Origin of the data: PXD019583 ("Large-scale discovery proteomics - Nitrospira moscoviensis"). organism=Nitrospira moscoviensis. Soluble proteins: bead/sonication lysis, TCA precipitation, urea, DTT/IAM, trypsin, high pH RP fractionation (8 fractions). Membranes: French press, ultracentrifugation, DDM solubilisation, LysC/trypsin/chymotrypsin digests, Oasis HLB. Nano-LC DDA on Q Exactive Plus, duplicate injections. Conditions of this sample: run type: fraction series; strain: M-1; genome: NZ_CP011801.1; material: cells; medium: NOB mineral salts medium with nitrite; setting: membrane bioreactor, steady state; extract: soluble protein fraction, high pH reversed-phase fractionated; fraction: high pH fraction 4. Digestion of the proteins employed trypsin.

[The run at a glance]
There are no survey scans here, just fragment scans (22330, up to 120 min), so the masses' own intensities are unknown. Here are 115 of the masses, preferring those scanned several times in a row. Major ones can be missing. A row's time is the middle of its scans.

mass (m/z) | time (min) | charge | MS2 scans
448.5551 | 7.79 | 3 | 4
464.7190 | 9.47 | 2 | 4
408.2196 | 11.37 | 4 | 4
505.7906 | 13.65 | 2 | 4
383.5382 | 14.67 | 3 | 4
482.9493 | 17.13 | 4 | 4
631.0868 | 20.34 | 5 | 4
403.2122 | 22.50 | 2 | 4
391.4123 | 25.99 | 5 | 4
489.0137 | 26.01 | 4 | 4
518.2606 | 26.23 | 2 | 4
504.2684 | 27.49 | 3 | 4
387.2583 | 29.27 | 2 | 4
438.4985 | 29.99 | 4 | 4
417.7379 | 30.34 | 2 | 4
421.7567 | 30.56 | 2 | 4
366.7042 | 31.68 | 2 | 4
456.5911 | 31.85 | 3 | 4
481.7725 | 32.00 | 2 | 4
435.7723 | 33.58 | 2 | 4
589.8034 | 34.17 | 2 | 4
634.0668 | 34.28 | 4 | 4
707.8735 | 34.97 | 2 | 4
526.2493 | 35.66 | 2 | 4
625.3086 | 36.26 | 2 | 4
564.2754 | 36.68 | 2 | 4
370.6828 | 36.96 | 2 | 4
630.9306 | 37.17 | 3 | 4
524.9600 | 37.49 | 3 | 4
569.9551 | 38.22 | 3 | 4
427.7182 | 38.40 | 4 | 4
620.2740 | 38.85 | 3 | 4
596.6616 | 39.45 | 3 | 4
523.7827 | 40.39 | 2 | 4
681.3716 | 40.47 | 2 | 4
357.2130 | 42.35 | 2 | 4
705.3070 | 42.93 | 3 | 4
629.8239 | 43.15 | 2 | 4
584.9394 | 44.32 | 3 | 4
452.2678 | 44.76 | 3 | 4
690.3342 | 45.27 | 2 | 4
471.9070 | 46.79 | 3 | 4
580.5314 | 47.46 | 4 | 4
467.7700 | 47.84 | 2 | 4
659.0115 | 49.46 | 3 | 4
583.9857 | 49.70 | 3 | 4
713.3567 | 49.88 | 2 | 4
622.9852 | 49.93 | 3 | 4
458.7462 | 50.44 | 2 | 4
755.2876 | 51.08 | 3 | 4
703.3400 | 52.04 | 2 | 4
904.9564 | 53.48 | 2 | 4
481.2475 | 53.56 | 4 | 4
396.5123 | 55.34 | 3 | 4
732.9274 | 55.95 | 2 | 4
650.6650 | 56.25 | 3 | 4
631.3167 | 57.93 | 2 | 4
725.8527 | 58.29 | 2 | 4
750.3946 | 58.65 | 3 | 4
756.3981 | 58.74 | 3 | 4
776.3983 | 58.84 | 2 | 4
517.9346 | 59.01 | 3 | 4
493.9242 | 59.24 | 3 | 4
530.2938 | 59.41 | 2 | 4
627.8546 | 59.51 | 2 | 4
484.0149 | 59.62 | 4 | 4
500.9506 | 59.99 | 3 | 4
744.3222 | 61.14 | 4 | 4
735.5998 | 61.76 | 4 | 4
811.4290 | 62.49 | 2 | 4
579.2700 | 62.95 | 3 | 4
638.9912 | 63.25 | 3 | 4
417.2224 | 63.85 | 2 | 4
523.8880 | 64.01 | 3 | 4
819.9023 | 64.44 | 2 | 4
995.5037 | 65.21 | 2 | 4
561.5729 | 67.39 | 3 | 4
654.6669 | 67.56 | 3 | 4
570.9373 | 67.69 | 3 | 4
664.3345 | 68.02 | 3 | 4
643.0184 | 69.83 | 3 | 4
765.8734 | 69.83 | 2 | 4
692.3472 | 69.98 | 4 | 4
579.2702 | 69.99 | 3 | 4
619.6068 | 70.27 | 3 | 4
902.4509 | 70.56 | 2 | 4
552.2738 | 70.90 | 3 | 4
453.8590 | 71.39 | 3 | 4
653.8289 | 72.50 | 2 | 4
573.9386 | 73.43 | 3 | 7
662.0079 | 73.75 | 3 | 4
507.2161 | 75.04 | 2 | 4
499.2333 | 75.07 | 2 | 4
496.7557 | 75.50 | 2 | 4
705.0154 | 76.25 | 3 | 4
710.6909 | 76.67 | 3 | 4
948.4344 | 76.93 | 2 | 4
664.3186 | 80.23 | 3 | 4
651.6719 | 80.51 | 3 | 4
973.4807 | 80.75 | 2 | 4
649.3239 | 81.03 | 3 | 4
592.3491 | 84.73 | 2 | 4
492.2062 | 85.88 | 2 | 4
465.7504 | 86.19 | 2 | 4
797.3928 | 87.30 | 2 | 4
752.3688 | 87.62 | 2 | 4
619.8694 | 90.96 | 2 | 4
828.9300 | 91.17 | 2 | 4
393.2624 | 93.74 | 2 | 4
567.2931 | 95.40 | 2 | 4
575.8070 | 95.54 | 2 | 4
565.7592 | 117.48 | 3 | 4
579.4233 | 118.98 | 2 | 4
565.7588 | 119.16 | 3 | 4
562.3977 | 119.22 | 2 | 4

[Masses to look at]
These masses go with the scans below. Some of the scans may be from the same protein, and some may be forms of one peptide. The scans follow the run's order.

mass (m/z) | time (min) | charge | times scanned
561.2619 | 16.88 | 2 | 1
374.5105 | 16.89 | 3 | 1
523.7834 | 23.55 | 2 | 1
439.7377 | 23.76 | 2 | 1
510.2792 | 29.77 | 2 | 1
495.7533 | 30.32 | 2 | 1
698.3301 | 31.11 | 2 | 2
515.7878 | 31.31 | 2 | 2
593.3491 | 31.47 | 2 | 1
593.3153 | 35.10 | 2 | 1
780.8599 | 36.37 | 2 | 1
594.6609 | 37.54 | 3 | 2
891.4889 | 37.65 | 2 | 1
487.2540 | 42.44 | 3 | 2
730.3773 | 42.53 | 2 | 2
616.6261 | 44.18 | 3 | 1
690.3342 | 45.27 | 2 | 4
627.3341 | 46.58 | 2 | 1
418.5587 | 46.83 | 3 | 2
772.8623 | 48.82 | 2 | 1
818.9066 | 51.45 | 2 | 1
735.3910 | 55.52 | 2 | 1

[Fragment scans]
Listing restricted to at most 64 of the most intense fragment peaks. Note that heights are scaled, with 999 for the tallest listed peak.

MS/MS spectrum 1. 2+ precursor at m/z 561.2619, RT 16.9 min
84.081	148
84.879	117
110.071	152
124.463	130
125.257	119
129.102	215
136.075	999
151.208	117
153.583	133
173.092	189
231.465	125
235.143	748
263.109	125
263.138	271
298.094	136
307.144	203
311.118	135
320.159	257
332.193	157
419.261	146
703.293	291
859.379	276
Ion assignments: 84.081 [immonium K-NH3], 110.071 [immonium H], 129.102 [y1-H2O], 136.075 [immonium Y], 235.143 [a2], 263.138 [b2], 298.094 [int. HC(+57.02)], 307.144 [y2], 320.159 [b3], 703.293 [y6], 859.379 [y8]
ID: VYGVMGAHC(+57.02)K - very likely

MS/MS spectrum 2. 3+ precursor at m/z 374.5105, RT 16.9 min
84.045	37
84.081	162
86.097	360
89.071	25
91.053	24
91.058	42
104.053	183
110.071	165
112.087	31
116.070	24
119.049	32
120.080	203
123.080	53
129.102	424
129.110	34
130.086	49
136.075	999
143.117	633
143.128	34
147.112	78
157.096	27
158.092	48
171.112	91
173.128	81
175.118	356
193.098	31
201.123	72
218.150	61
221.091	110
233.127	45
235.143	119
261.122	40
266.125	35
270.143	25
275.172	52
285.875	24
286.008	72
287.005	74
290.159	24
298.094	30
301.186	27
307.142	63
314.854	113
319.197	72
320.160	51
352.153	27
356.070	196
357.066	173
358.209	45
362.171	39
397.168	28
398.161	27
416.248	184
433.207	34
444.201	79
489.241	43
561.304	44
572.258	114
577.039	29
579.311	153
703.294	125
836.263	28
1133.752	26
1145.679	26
The same neutral mass as scan 1, in a different charge state and at about the same time. Shared peaks include scan 1's b3, y2 and y6.
Ion assignments: 84.081 [immonium K-NH3], 104.053 [immonium M], 110.071 [immonium H], 129.102 [y1-H2O], 130.086 [y1-NH3], 136.075 [immonium Y], 147.112 [y1], 235.143 [a2], 266.125 [int. GAH], 307.142 [y2], 320.160 [b3], 352.153 [y6++], 444.201 [y3], 572.258 [y5], 703.294 [y6]
ID: VYGVMGAHC(+57.02)K - near certain

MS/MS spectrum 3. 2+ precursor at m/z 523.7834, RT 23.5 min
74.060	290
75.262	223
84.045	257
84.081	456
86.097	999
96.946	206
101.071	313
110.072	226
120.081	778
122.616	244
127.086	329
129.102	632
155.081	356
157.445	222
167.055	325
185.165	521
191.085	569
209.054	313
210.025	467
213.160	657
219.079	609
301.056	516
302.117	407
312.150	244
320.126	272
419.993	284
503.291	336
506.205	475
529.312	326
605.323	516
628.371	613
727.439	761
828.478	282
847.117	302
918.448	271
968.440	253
Ion assignments: 74.060 [immonium T], 155.081 [b2-CH4SO], 191.085 [a2], 219.079 [b2], 302.117 [b3-H2O], 320.126 [b3], 529.312 [y5], 628.371 [y6], 727.439 [y7], 828.478 [y8]
ID: M(+15.99)ATVVSPVAR - very likely

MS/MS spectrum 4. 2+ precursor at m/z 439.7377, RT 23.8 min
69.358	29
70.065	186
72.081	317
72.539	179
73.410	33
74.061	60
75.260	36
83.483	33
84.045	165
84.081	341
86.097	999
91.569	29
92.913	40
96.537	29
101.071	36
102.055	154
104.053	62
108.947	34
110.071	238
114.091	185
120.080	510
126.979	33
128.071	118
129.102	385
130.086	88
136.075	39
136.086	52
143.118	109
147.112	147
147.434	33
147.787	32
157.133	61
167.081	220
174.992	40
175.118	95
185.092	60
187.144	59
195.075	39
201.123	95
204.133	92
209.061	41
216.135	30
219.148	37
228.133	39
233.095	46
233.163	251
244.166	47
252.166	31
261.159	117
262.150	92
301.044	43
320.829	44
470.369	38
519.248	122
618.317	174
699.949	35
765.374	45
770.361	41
Ion assignments: 72.081 [immonium V], 84.045 [immonium E-H2O], 86.097 [immonium L/I], 101.071 [immonium Q], 102.055 [immonium E], 120.080 [immonium F], 175.118 [y1], 233.163 [a2], 261.159 [b2], 262.150 [y2], 519.248 [y4], 618.317 [y5], 765.374 [y6]
ID: LFVQESR - very likely

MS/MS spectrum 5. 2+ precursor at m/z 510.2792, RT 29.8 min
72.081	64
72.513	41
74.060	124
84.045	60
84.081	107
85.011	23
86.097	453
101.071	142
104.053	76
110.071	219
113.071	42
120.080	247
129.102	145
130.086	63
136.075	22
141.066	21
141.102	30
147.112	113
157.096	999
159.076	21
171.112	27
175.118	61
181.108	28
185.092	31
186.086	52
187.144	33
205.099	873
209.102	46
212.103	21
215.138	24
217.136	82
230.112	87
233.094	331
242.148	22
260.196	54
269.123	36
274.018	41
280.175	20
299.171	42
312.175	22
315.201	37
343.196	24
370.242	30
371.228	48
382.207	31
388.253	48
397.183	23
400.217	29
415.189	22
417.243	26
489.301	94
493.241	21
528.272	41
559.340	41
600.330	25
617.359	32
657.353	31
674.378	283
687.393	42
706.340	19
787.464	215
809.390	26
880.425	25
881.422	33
Ion assignments: 74.060 [a1], 84.045 [immonium Q-NH3], 84.081 [immonium K-NH3], 86.097 [immonium L/I], 101.071 [immonium Q], 104.053 [immonium M], 129.102 [y1-H2O], 130.086 [y1-NH3], 147.112 [y1], 171.112 [int. LG], 186.086 [int. GQ], 205.099 [a2], 212.103 [int. QT-H2O], 230.112 [int. QT], 233.094 [b2], 242.148 [int. QL], 260.196 [y2], 299.171 [int. LGQ], 343.196 [int. TQL], 370.242 [y3-H2O], 371.228 [y3-NH3], 388.253 [y3], 400.217 [int. LGQT], 415.189 [int. GQTQ], 489.301 [y4], 600.330 [y5-NH3], 617.359 [y5], 657.353 [y6-NH3], 674.378 [y6], 787.464 [y7]
ID: TMLGQTQLK - near certain

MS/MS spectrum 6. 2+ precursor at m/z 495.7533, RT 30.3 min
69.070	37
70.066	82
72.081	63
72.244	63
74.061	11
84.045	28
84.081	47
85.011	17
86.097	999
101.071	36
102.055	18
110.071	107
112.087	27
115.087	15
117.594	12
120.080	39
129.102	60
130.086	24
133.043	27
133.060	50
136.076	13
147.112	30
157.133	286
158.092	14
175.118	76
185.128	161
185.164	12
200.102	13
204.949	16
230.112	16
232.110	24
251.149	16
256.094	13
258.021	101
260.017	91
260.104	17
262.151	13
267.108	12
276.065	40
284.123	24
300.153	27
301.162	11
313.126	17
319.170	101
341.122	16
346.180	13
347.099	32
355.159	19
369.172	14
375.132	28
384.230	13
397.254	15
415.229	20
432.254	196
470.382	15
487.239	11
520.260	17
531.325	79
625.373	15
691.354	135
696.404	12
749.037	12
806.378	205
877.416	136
Ion assignments: 72.081 [immonium V], 86.097 [immonium L/I], 112.087 [immonium R-NH3], 133.043 [immonium C(cam)], 157.133 [a2], 158.092 [y1-NH3], 175.118 [y1], 185.128 [b2], 232.110 [int. C(+57.02)V-CO], 260.104 [int. C(+57.02)V], 262.151 [y2], 276.065 [int. DC(+57.02)], 300.153 [b3], 301.162 [y3-H2O], 319.170 [y3], 346.180 [y6++], 347.099 [int. ADC(+57.02)], 375.132 [int. DC(+57.02)V], 415.229 [y4-NH3], 432.254 [y4], 487.239 [precursor-NH3++], 531.325 [y5], 691.354 [y6], 806.378 [y7], 877.416 [y8]
ID: IADC(+57.02)VLGSR - near certain

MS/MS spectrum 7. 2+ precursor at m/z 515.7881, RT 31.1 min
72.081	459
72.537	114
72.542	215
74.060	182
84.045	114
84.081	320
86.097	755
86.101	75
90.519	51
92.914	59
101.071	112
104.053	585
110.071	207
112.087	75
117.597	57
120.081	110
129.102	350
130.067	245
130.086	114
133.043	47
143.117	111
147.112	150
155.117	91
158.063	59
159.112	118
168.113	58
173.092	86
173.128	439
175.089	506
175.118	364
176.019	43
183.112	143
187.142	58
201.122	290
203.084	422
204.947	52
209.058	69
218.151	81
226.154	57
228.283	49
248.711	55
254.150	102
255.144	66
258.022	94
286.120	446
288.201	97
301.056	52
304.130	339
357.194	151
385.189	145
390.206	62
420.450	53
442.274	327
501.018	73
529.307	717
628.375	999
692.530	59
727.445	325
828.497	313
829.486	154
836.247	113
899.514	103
Against scan 3, this peptide measures about 15.99 Da lighter. Shared peaks include scan 3's y5, y6, y7 and y8. Shifted by that mass: scan 3's b2 to 203.084, b3 to 304.130.
Ion assignments: 72.081 [immonium V], 74.060 [immonium T], 104.053 [immonium M], 112.087 [immonium R-NH3], 173.092 [int. AT], 173.128 [int. TV-CO], 175.089 [a2], 175.118 [y1], 183.112 [int. TV-H2O], 201.122 [int. TV], 203.084 [b2], 286.120 [b3-H2O], 304.130 [b3], 385.189 [b4-H2O], 442.274 [y4], 529.307 [y5], 628.375 [y6], 727.445 [y7], 828.497 [y8]
ID: MATVVSPVAR - near certain

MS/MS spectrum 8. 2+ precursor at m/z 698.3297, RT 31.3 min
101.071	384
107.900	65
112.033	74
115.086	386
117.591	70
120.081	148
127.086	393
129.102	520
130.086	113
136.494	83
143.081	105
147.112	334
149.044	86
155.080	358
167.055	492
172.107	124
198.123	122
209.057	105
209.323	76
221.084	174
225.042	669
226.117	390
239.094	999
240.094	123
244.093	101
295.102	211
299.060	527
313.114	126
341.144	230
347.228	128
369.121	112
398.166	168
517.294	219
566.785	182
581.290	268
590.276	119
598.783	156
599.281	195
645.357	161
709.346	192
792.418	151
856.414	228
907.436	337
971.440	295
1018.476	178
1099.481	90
Ion assignments: 101.071 [immonium Q], 115.086 [a2], 120.081 [immonium F], 129.102 [y1-H2O], 130.086 [y1-NH3], 143.081 [b2], 147.112 [y1], 172.107 [a3], 226.117 [int. AGP], 341.144 [int. PQD], 347.228 [y3], 398.166 [int. GPQD], 517.294 [y5-CH4SO], 566.785 [y10-CH4SO++], 581.290 [y5], 590.276 [y10-NH3++], 598.783 [y10++], 599.281 [y10++ iso1], 709.346 [y6], 792.418 [y7-CH4SO], 856.414 [y7], 971.440 [y8], 1099.481 [y9]
ID: AAGPQDFQSM(+15.99)TVK - near certain

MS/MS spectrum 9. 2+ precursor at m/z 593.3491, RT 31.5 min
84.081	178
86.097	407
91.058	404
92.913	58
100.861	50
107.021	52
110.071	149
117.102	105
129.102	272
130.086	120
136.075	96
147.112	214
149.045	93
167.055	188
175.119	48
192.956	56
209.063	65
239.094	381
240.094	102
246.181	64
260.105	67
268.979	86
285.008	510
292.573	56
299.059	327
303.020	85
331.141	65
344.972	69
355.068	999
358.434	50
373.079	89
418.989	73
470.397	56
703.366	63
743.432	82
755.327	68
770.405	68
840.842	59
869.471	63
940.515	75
Ion assignments: 84.081 [immonium K-NH3], 86.097 [immonium L/I], 129.102 [y1-H2O], 130.086 [y1-NH3], 147.112 [y1], 246.181 [y2], 770.405 [b7], 869.471 [b8], 940.515 [b9]
ID: RLQDGISVAVK - very likely

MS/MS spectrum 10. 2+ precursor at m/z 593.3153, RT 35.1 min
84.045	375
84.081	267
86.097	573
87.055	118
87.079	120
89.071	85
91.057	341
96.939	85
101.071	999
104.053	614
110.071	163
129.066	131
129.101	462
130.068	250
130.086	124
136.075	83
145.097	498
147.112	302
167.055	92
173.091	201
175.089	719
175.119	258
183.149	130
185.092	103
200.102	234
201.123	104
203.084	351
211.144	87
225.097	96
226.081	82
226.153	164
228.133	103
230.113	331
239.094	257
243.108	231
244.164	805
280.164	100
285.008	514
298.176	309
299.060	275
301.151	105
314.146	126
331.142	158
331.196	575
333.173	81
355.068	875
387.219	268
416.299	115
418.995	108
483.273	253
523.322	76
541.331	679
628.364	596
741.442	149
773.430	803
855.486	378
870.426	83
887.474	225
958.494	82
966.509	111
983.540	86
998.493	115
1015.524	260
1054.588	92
Ion assignments: 84.045 [immonium Q-NH3], 84.081 [immonium K-NH3], 86.097 [immonium L/I], 87.055 [immonium N], 101.071 [immonium Q], 104.053 [immonium M], 129.101 [y1-H2O], 130.086 [y1-NH3], 147.112 [y1], 175.089 [a2], 203.084 [b2], 226.153 [y2-H2O], 244.164 [y2], 280.164 [int. LSP-H2O], 298.176 [int. LSP], 314.146 [int. AQN], 331.142 [b3], 331.196 [y3], 483.273 [y9-H2O++], 523.322 [y5-H2O], 541.331 [y5], 628.364 [y6], 741.442 [y7], 855.486 [y8], 983.540 [y9], 1054.588 [y10]
ID: MAQNLSPISPK - near certain

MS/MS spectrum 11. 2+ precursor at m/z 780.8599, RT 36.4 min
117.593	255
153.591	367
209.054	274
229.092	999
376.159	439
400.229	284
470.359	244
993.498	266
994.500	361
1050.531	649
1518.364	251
Ion assignments: 229.092 [b2], 376.159 [b3], 400.229 [y4], 1050.531 [y11-CH4SO]
ID: NNFAGPVDAQM(+15.99)PAGR - toss-up

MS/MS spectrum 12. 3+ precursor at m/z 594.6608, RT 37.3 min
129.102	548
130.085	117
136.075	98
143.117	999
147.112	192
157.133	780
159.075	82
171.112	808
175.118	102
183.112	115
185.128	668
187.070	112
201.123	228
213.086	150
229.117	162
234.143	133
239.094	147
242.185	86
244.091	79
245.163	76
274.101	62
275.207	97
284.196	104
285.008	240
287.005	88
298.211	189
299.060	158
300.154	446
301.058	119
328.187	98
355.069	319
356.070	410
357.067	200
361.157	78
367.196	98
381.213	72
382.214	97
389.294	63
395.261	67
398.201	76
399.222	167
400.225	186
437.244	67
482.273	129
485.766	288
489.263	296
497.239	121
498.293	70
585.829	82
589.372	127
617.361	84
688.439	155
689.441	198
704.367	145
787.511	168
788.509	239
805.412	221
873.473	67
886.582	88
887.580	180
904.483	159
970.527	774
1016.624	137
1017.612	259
Ion assignments: 129.102 [y1-H2O], 130.085 [y1-NH3], 147.112 [y1], 157.133 [a2], 185.128 [b2], 234.143 [y2], 244.091 [int. GGE], 274.101 [int. GES], 298.211 [b3], 437.244 [y9++], 482.273 [int. PAANK], 485.766 [y10++], 489.263 [y5], 585.829 [y12++], 617.361 [y6], 873.473 [y9], 970.527 [y10]
ID: ALLAGGESLPAANKPASSK - near certain

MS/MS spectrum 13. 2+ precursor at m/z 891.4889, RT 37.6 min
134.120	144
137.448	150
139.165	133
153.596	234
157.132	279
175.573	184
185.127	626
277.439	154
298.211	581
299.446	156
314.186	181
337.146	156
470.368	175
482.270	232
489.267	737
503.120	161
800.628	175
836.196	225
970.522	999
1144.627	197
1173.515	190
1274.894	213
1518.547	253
The same neutral mass as scan 12, in a different charge state and at about the same time. Shared peaks include scan 12's b2, b3, y5 and y10.
Ion assignments: 157.132 [a2], 185.127 [b2], 298.211 [b3], 482.270 [int. PAANK], 489.267 [y5], 970.522 [y10]
ID: ALLAGGESLPAANKPASSK - toss-up

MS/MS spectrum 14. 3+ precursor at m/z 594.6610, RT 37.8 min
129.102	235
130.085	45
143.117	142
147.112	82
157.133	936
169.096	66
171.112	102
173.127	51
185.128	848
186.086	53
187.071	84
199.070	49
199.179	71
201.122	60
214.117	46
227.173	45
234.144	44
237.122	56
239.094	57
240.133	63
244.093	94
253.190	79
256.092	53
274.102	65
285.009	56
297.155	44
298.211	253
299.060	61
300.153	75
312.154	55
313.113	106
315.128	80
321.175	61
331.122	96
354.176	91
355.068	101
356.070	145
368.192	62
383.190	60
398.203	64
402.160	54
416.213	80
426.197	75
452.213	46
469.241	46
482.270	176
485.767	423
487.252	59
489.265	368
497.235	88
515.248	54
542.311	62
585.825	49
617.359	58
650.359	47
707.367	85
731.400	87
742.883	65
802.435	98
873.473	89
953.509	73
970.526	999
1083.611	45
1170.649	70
The same precursor as scan 12 and at about the same time. Shared peaks include that scan's y1, y2, y5, y6, y9, y10, y10++ and y12++.
Ion assignments: 129.102 [y1-H2O], 130.085 [y1-NH3], 147.112 [y1], 157.133 [a2], 169.096 [int. PA], 173.127 [int. SL-CO], 185.128 [b2], 186.086 [int. AN], 187.071 [int. GE], 199.179 [int. LL-CO], 201.122 [int. SL], 227.173 [int. LL], 234.144 [y2], 240.133 [int. PAA], 244.093 [int. GGE], 256.092 [int. GES-H2O], 274.102 [int. GES], 298.211 [b3], 315.128 [int. AGGE], 321.175 [y3], 331.122 [int. GGES], 354.176 [int. PAAN], 482.270 [int. PAANK], 485.767 [y10++], 489.265 [y5], 542.311 [y11++], 585.825 [y12++], 617.359 [y6], 707.367 [y15++], 731.400 [y7], 742.883 [y16++], 802.435 [y8], 873.473 [y9], 953.509 [y10-NH3], 970.526 [y10], 1083.611 [y11], 1170.649 [y12]
ID: ALLAGGESLPAANKPASSK - near certain

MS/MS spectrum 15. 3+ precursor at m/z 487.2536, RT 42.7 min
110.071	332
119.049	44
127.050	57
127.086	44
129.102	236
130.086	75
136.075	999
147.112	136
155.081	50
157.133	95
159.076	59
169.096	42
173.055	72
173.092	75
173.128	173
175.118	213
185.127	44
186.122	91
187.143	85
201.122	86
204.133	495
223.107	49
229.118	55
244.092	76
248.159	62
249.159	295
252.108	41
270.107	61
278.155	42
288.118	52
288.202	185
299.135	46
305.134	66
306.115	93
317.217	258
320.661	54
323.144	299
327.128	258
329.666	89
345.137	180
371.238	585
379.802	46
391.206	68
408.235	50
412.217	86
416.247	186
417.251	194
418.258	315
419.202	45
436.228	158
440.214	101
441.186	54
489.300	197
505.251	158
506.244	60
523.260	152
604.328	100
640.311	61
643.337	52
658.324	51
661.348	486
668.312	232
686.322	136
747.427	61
Ion assignments: 110.071 [immonium H], 129.102 [y1-H2O], 130.086 [y1-NH3], 136.075 [immonium Y], 147.112 [y1], 155.081 [int. AT-H2O], 173.055 [int. GD], 173.092 [int. AT], 186.122 [y2-H2O], 201.122 [y4-NH3++], 204.133 [y2], 244.092 [int. GDA], 252.108 [int. NH], 270.107 [int. DAT-H2O], 288.118 [int. DAT], 305.134 [b3-H2O], 306.115 [b3-NH3], 317.217 [y3], 323.144 [b3], 345.137 [int. GDAT], 408.235 [a4], 419.202 [b4-NH3], 436.228 [b4], 489.300 [y5], 505.251 [b5-H2O], 523.260 [b5], 604.328 [y6], 643.337 [y7-H2O], 658.324 [a6], 661.348 [y7], 668.312 [b6-H2O], 686.322 [b6]
ID: ANHLSYLGDATIGK - near certain

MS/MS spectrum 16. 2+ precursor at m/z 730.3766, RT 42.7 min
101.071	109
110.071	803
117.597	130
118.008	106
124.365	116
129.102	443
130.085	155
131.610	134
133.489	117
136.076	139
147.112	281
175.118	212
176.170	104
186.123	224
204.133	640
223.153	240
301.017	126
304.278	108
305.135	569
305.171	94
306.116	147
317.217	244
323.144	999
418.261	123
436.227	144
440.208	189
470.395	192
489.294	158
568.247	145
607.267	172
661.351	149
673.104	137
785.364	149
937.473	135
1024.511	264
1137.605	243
The same neutral mass as scan 15, at another charge and at about the same time. The peaks in common include that scan's b3, b4, y1, y2, y3, y5 and y7.
Ion assignments: 110.071 [immonium H], 129.102 [y1-H2O], 130.085 [y1-NH3], 136.076 [immonium Y], 147.112 [y1], 186.123 [y2-H2O], 204.133 [y2], 305.135 [b3-H2O], 306.116 [b3-NH3], 317.217 [y3], 323.144 [b3], 418.261 [y4], 436.227 [b4], 489.294 [y5], 661.351 [y7], 937.473 [y9], 1024.511 [y10], 1137.605 [y11]
ID: ANHLSYLGDATIGK - near certain

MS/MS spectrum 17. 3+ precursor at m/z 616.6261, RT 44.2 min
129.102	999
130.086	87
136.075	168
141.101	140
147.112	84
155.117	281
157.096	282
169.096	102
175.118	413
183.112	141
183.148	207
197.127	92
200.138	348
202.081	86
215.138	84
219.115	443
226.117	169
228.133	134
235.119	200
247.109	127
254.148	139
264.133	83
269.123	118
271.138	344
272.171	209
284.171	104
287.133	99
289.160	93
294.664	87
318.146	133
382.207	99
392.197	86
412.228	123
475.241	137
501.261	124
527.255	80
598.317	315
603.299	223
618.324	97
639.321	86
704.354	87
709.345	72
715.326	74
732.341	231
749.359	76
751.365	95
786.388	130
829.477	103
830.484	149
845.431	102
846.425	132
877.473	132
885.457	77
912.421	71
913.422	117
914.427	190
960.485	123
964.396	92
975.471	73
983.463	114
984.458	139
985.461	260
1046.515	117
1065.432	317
Ion assignments: 129.102 [a2], 130.086 [y1-NH3], 136.075 [immonium Y], 147.112 [y1], 157.096 [b2], 264.133 [y5++], 271.138 [b3], 284.171 [y2], 287.133 [int. GAGT], 412.228 [y4], 527.255 [y5], 964.396 [y8], 1065.432 [y9]
ID: GVNIGAGTITC(+57.02)NYDGAHK - very likely

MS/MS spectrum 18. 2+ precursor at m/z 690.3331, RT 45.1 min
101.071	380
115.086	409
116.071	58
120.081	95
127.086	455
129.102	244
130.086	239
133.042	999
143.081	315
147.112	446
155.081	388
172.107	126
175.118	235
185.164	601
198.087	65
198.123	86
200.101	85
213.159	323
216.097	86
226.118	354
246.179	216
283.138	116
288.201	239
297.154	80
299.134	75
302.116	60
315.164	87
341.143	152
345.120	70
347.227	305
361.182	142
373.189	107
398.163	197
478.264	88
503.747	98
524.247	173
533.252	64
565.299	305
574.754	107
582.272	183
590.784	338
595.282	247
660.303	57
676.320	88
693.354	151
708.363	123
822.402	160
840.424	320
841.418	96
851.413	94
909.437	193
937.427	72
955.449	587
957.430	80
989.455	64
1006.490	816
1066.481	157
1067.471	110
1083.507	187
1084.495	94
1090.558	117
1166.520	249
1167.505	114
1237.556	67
Compared with scan 8, this peptide measures about 15.99 Da lighter. Recurring here: scan 8's b2, y1 and y3. Moved by the same mass: that scan's y5 to 565.299, y6 to 693.354, y7 to 840.424, y8 to 955.449, y9 to 1083.507.
Ion assignments: 101.071 [immonium Q], 115.086 [a2], 120.081 [immonium F], 129.102 [y1-H2O], 130.086 [y1-NH3], 143.081 [b2], 147.112 [y1], 172.107 [a3], 200.101 [b3], 226.118 [int. AGP], 246.179 [y2], 283.138 [int. GPQ], 297.154 [b4], 341.143 [int. PQD], 347.227 [y3], 398.163 [int. GPQD], 478.264 [y4], 533.252 [y9-H2O++], 565.299 [y5], 582.272 [y10-NH3++], 590.784 [y10++], 693.354 [y6], 840.424 [y7], 955.449 [y8], 1066.481 [y9-NH3], 1083.507 [y9]
ID: AAGPQDFQSMTVK - near certain

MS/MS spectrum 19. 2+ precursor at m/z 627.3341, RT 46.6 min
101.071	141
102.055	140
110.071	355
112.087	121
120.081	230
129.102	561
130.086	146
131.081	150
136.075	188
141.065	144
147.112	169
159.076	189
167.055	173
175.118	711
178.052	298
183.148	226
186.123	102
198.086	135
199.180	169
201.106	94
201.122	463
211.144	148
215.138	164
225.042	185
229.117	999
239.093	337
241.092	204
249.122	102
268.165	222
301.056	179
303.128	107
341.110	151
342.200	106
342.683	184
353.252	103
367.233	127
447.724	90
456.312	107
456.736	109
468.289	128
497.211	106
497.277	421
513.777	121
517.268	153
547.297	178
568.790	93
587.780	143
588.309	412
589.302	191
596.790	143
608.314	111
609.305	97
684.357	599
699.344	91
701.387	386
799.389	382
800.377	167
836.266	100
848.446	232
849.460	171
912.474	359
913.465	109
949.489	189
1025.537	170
Ion assignments: 102.055 [immonium E], 110.071 [immonium H], 112.087 [immonium R-NH3], 175.118 [y1], 201.122 [a2], 229.117 [b2], 342.200 [b3], 342.683 [y5++], 447.724 [y7-H2O++], 456.736 [y7++], 547.297 [y4], 568.790 [y9-H2O++], 684.357 [y5], 799.389 [y6], 912.474 [y7], 1025.537 [y8]
ID: VEILDHC(+57.02)VLR - near certain
Likely also present: ASGSTFLANVER, charge 2, m/z 626.32; its peaks: 159.076 [b2], 303.128 [b4], 517.268 [y4], 588.309 [y5], 701.387 [y6]

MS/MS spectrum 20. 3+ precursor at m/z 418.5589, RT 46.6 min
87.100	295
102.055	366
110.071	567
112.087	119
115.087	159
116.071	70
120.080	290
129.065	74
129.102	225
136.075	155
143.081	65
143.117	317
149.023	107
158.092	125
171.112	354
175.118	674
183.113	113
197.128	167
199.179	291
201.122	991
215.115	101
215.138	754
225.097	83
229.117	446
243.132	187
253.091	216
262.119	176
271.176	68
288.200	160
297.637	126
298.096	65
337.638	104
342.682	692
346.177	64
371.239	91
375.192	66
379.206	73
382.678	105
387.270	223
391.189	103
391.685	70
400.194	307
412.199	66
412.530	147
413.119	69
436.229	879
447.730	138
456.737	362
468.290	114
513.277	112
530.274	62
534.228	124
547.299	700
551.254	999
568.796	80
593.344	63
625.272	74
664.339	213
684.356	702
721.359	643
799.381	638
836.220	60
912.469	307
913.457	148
The same neutral mass as scan 19, in a different charge state and at about the same time. Shared peaks include that scan's b2, y1, y4, y5, y5++, y6, y7 and y7++.
Ion assignments: 102.055 [immonium E], 110.071 [immonium H], 112.087 [immonium R-NH3], 158.092 [y1-NH3], 175.118 [y1], 201.122 [a2], 215.138 [int. EI-CO], 225.097 [int. DH-CO], 229.117 [b2], 243.132 [int. EI], 253.091 [int. DH], 271.176 [y2-NH3], 288.200 [y2], 298.096 [int. HC(+57.02)], 342.682 [y5++], 387.270 [y3], 391.189 [y6-H2O++], 391.685 [y6-NH3++], 400.194 [y6++], 413.119 [int. DHC(+57.02)], 447.730 [y7-H2O++], 456.737 [y7++], 513.277 [y8++], 530.274 [y4-NH3], 547.299 [y4], 568.796 [y9-H2O++], 684.356 [y5], 799.381 [y6], 912.469 [y7]
ID: VEILDHC(+57.02)VLR - near certain

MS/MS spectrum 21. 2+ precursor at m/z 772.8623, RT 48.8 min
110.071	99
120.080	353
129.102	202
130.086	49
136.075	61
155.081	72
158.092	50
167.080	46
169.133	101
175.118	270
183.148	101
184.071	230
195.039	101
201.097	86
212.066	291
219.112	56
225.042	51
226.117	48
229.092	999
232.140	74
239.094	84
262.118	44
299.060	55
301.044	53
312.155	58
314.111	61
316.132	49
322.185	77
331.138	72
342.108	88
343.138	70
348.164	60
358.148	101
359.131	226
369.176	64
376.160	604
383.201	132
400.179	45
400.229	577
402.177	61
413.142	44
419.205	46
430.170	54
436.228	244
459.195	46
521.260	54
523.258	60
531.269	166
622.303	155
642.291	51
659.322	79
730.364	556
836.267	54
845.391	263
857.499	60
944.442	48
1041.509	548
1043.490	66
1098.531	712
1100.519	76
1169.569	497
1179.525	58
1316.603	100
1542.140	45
Ion assignments: 120.080 [immonium F], 155.081 [int. GP], 158.092 [y1-NH3], 175.118 [y1], 201.097 [a2], 212.066 [b2-NH3], 219.112 [int. FA], 226.117 [int. AGP], 229.092 [b2], 232.140 [y2], 262.118 [int. NF], 312.155 [int. PVD], 348.164 [a3], 358.148 [b3-H2O], 359.131 [b3-NH3], 369.176 [int. GPVD], 376.160 [b3], 383.201 [y4-NH3], 400.229 [y4], 430.170 [b4-NH3], 521.260 [y10++], 531.269 [y5], 642.291 [int. PVDAQM], 659.322 [y6], 730.364 [y7], 845.391 [y8], 1041.509 [y10], 1098.531 [y11], 1169.569 [y12]
ID: NNFAGPVDAQMPAGR - near certain

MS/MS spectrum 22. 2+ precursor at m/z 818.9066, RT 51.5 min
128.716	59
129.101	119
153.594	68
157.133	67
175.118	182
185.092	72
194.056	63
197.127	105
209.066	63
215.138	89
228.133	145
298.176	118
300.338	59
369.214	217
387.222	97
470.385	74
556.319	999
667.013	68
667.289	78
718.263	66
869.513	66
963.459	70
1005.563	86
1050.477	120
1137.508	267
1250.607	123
Ion assignments: 175.118 [y1], 197.127 [b2-H2O], 215.138 [b2], 228.133 [int. GVA], 298.176 [b3-H2O], 369.214 [b4-H2O], 387.222 [b4], 556.319 [y6], 963.459 [y9], 1050.477 [y10], 1137.508 [y11], 1250.607 [y12]
ID: ITTAISSEYDPGGVAR - very likely

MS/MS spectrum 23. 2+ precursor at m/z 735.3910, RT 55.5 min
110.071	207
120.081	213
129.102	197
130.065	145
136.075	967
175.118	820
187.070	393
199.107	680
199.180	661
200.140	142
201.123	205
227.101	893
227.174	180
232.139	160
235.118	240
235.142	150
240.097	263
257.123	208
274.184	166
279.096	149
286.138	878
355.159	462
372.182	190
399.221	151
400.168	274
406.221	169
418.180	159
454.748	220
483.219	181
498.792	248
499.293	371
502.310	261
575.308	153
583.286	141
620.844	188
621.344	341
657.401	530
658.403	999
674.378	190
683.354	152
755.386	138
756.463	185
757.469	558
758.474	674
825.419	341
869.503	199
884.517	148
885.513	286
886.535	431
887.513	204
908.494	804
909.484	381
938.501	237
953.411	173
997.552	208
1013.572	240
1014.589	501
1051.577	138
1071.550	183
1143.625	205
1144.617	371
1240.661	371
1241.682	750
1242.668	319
Ion assignments: 110.071 [immonium H], 136.075 [immonium Y], 175.118 [y1], 187.070 [b2], 232.139 [y2], 286.138 [b3], 399.221 [b4], 406.221 [y7++], 454.748 [y8++], 575.308 [y5], 674.378 [y6], 908.494 [y8], 1071.550 [y9]
ID: DAVLYPHVTLEGR - near certain

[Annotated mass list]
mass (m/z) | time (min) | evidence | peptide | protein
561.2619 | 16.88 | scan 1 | VYGVMGAHC(+57.02)K | histidine kinase (A0A0K2GFP7)
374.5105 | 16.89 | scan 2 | VYGVMGAHC(+57.02)K | histidine kinase (A0A0K2GFP7)
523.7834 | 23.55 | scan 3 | M(+15.99)ATVVSPVAR | Phosphodiesterase/alkaline phosphatase D (A0A0K2G8U6)
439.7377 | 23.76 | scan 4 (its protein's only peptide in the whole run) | LFVQESR | aldehyde dehydrogenase (NAD(+)) (A0A0K2GIL8) (rests on one peptide)
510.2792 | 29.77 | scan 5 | TMLGQTQLK | Phosphodiesterase/alkaline phosphatase D (A0A0K2G8U6)
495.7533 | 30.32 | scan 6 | IADC(+57.02)VLGSR | glmU
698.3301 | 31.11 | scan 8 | AAGPQDFQSM(+15.99)TVK | CBS domain-containing protein (A0A0K2GH30)
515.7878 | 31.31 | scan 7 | MATVVSPVAR | Phosphodiesterase/alkaline phosphatase D (A0A0K2G8U6)
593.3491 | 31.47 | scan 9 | RLQDGISVAVK | Uncharacterized protein (A0A0K2GJS9)
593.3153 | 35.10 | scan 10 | MAQNLSPISPK | Uncharacterized protein (A0A0K2GJS9)
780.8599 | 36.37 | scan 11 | NNFAGPVDAQM(+15.99)PAGR (uncertain) | Phosphodiesterase/alkaline phosphatase D (A0A0K2G8U6), if the peptide is right
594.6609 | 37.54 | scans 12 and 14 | ALLAGGESLPAANKPASSK | glmU
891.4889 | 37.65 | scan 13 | ALLAGGESLPAANKPASSK (uncertain) | glmU, if the peptide is right
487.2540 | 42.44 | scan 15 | ANHLSYLGDATIGK | glmU
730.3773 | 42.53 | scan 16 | ANHLSYLGDATIGK | glmU
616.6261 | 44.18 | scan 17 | GVNIGAGTITC(+57.02)NYDGAHK | glmU
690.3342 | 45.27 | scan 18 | AAGPQDFQSMTVK | CBS domain-containing protein (A0A0K2GH30)
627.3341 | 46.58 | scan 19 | VEILDHC(+57.02)VLR | glmU
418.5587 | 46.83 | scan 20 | VEILDHC(+57.02)VLR | glmU
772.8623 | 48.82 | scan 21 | NNFAGPVDAQMPAGR | Phosphodiesterase/alkaline phosphatase D (A0A0K2G8U6)
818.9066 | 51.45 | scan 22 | ITTAISSEYDPGGVAR | Uncharacterized protein (A0A0K2GJS9)
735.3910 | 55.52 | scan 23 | DAVLYPHVTLEGR | glmU

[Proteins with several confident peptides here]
- Scans 3, 5, 7 and 21: 3 peptides of Phosphodiesterase/alkaline phosphatase D (NITMOv2_0926, A0A0K2G8U6). These scans cover residues 86-95, 260-274 and 326-334 of its 491 residues. Scan 11 may belong here too.
- Scans 6, 12, 14, 15, 16, 17, 19, 20 and 23: 6 peptides of Bifunctional protein GlmU (glmU, A0A0K2GFU2). These scans cover residues 298-310, 325-343, 388-419 and 482-500 of its 521 residues. Scan 13 may belong here too.
- Scans 9, 10 and 22: 3 peptides of Uncharacterized protein (NITMOv2_4842, A0A0K2GJS9). These scans cover residues 17-43 and 480-490 of its 490 residues.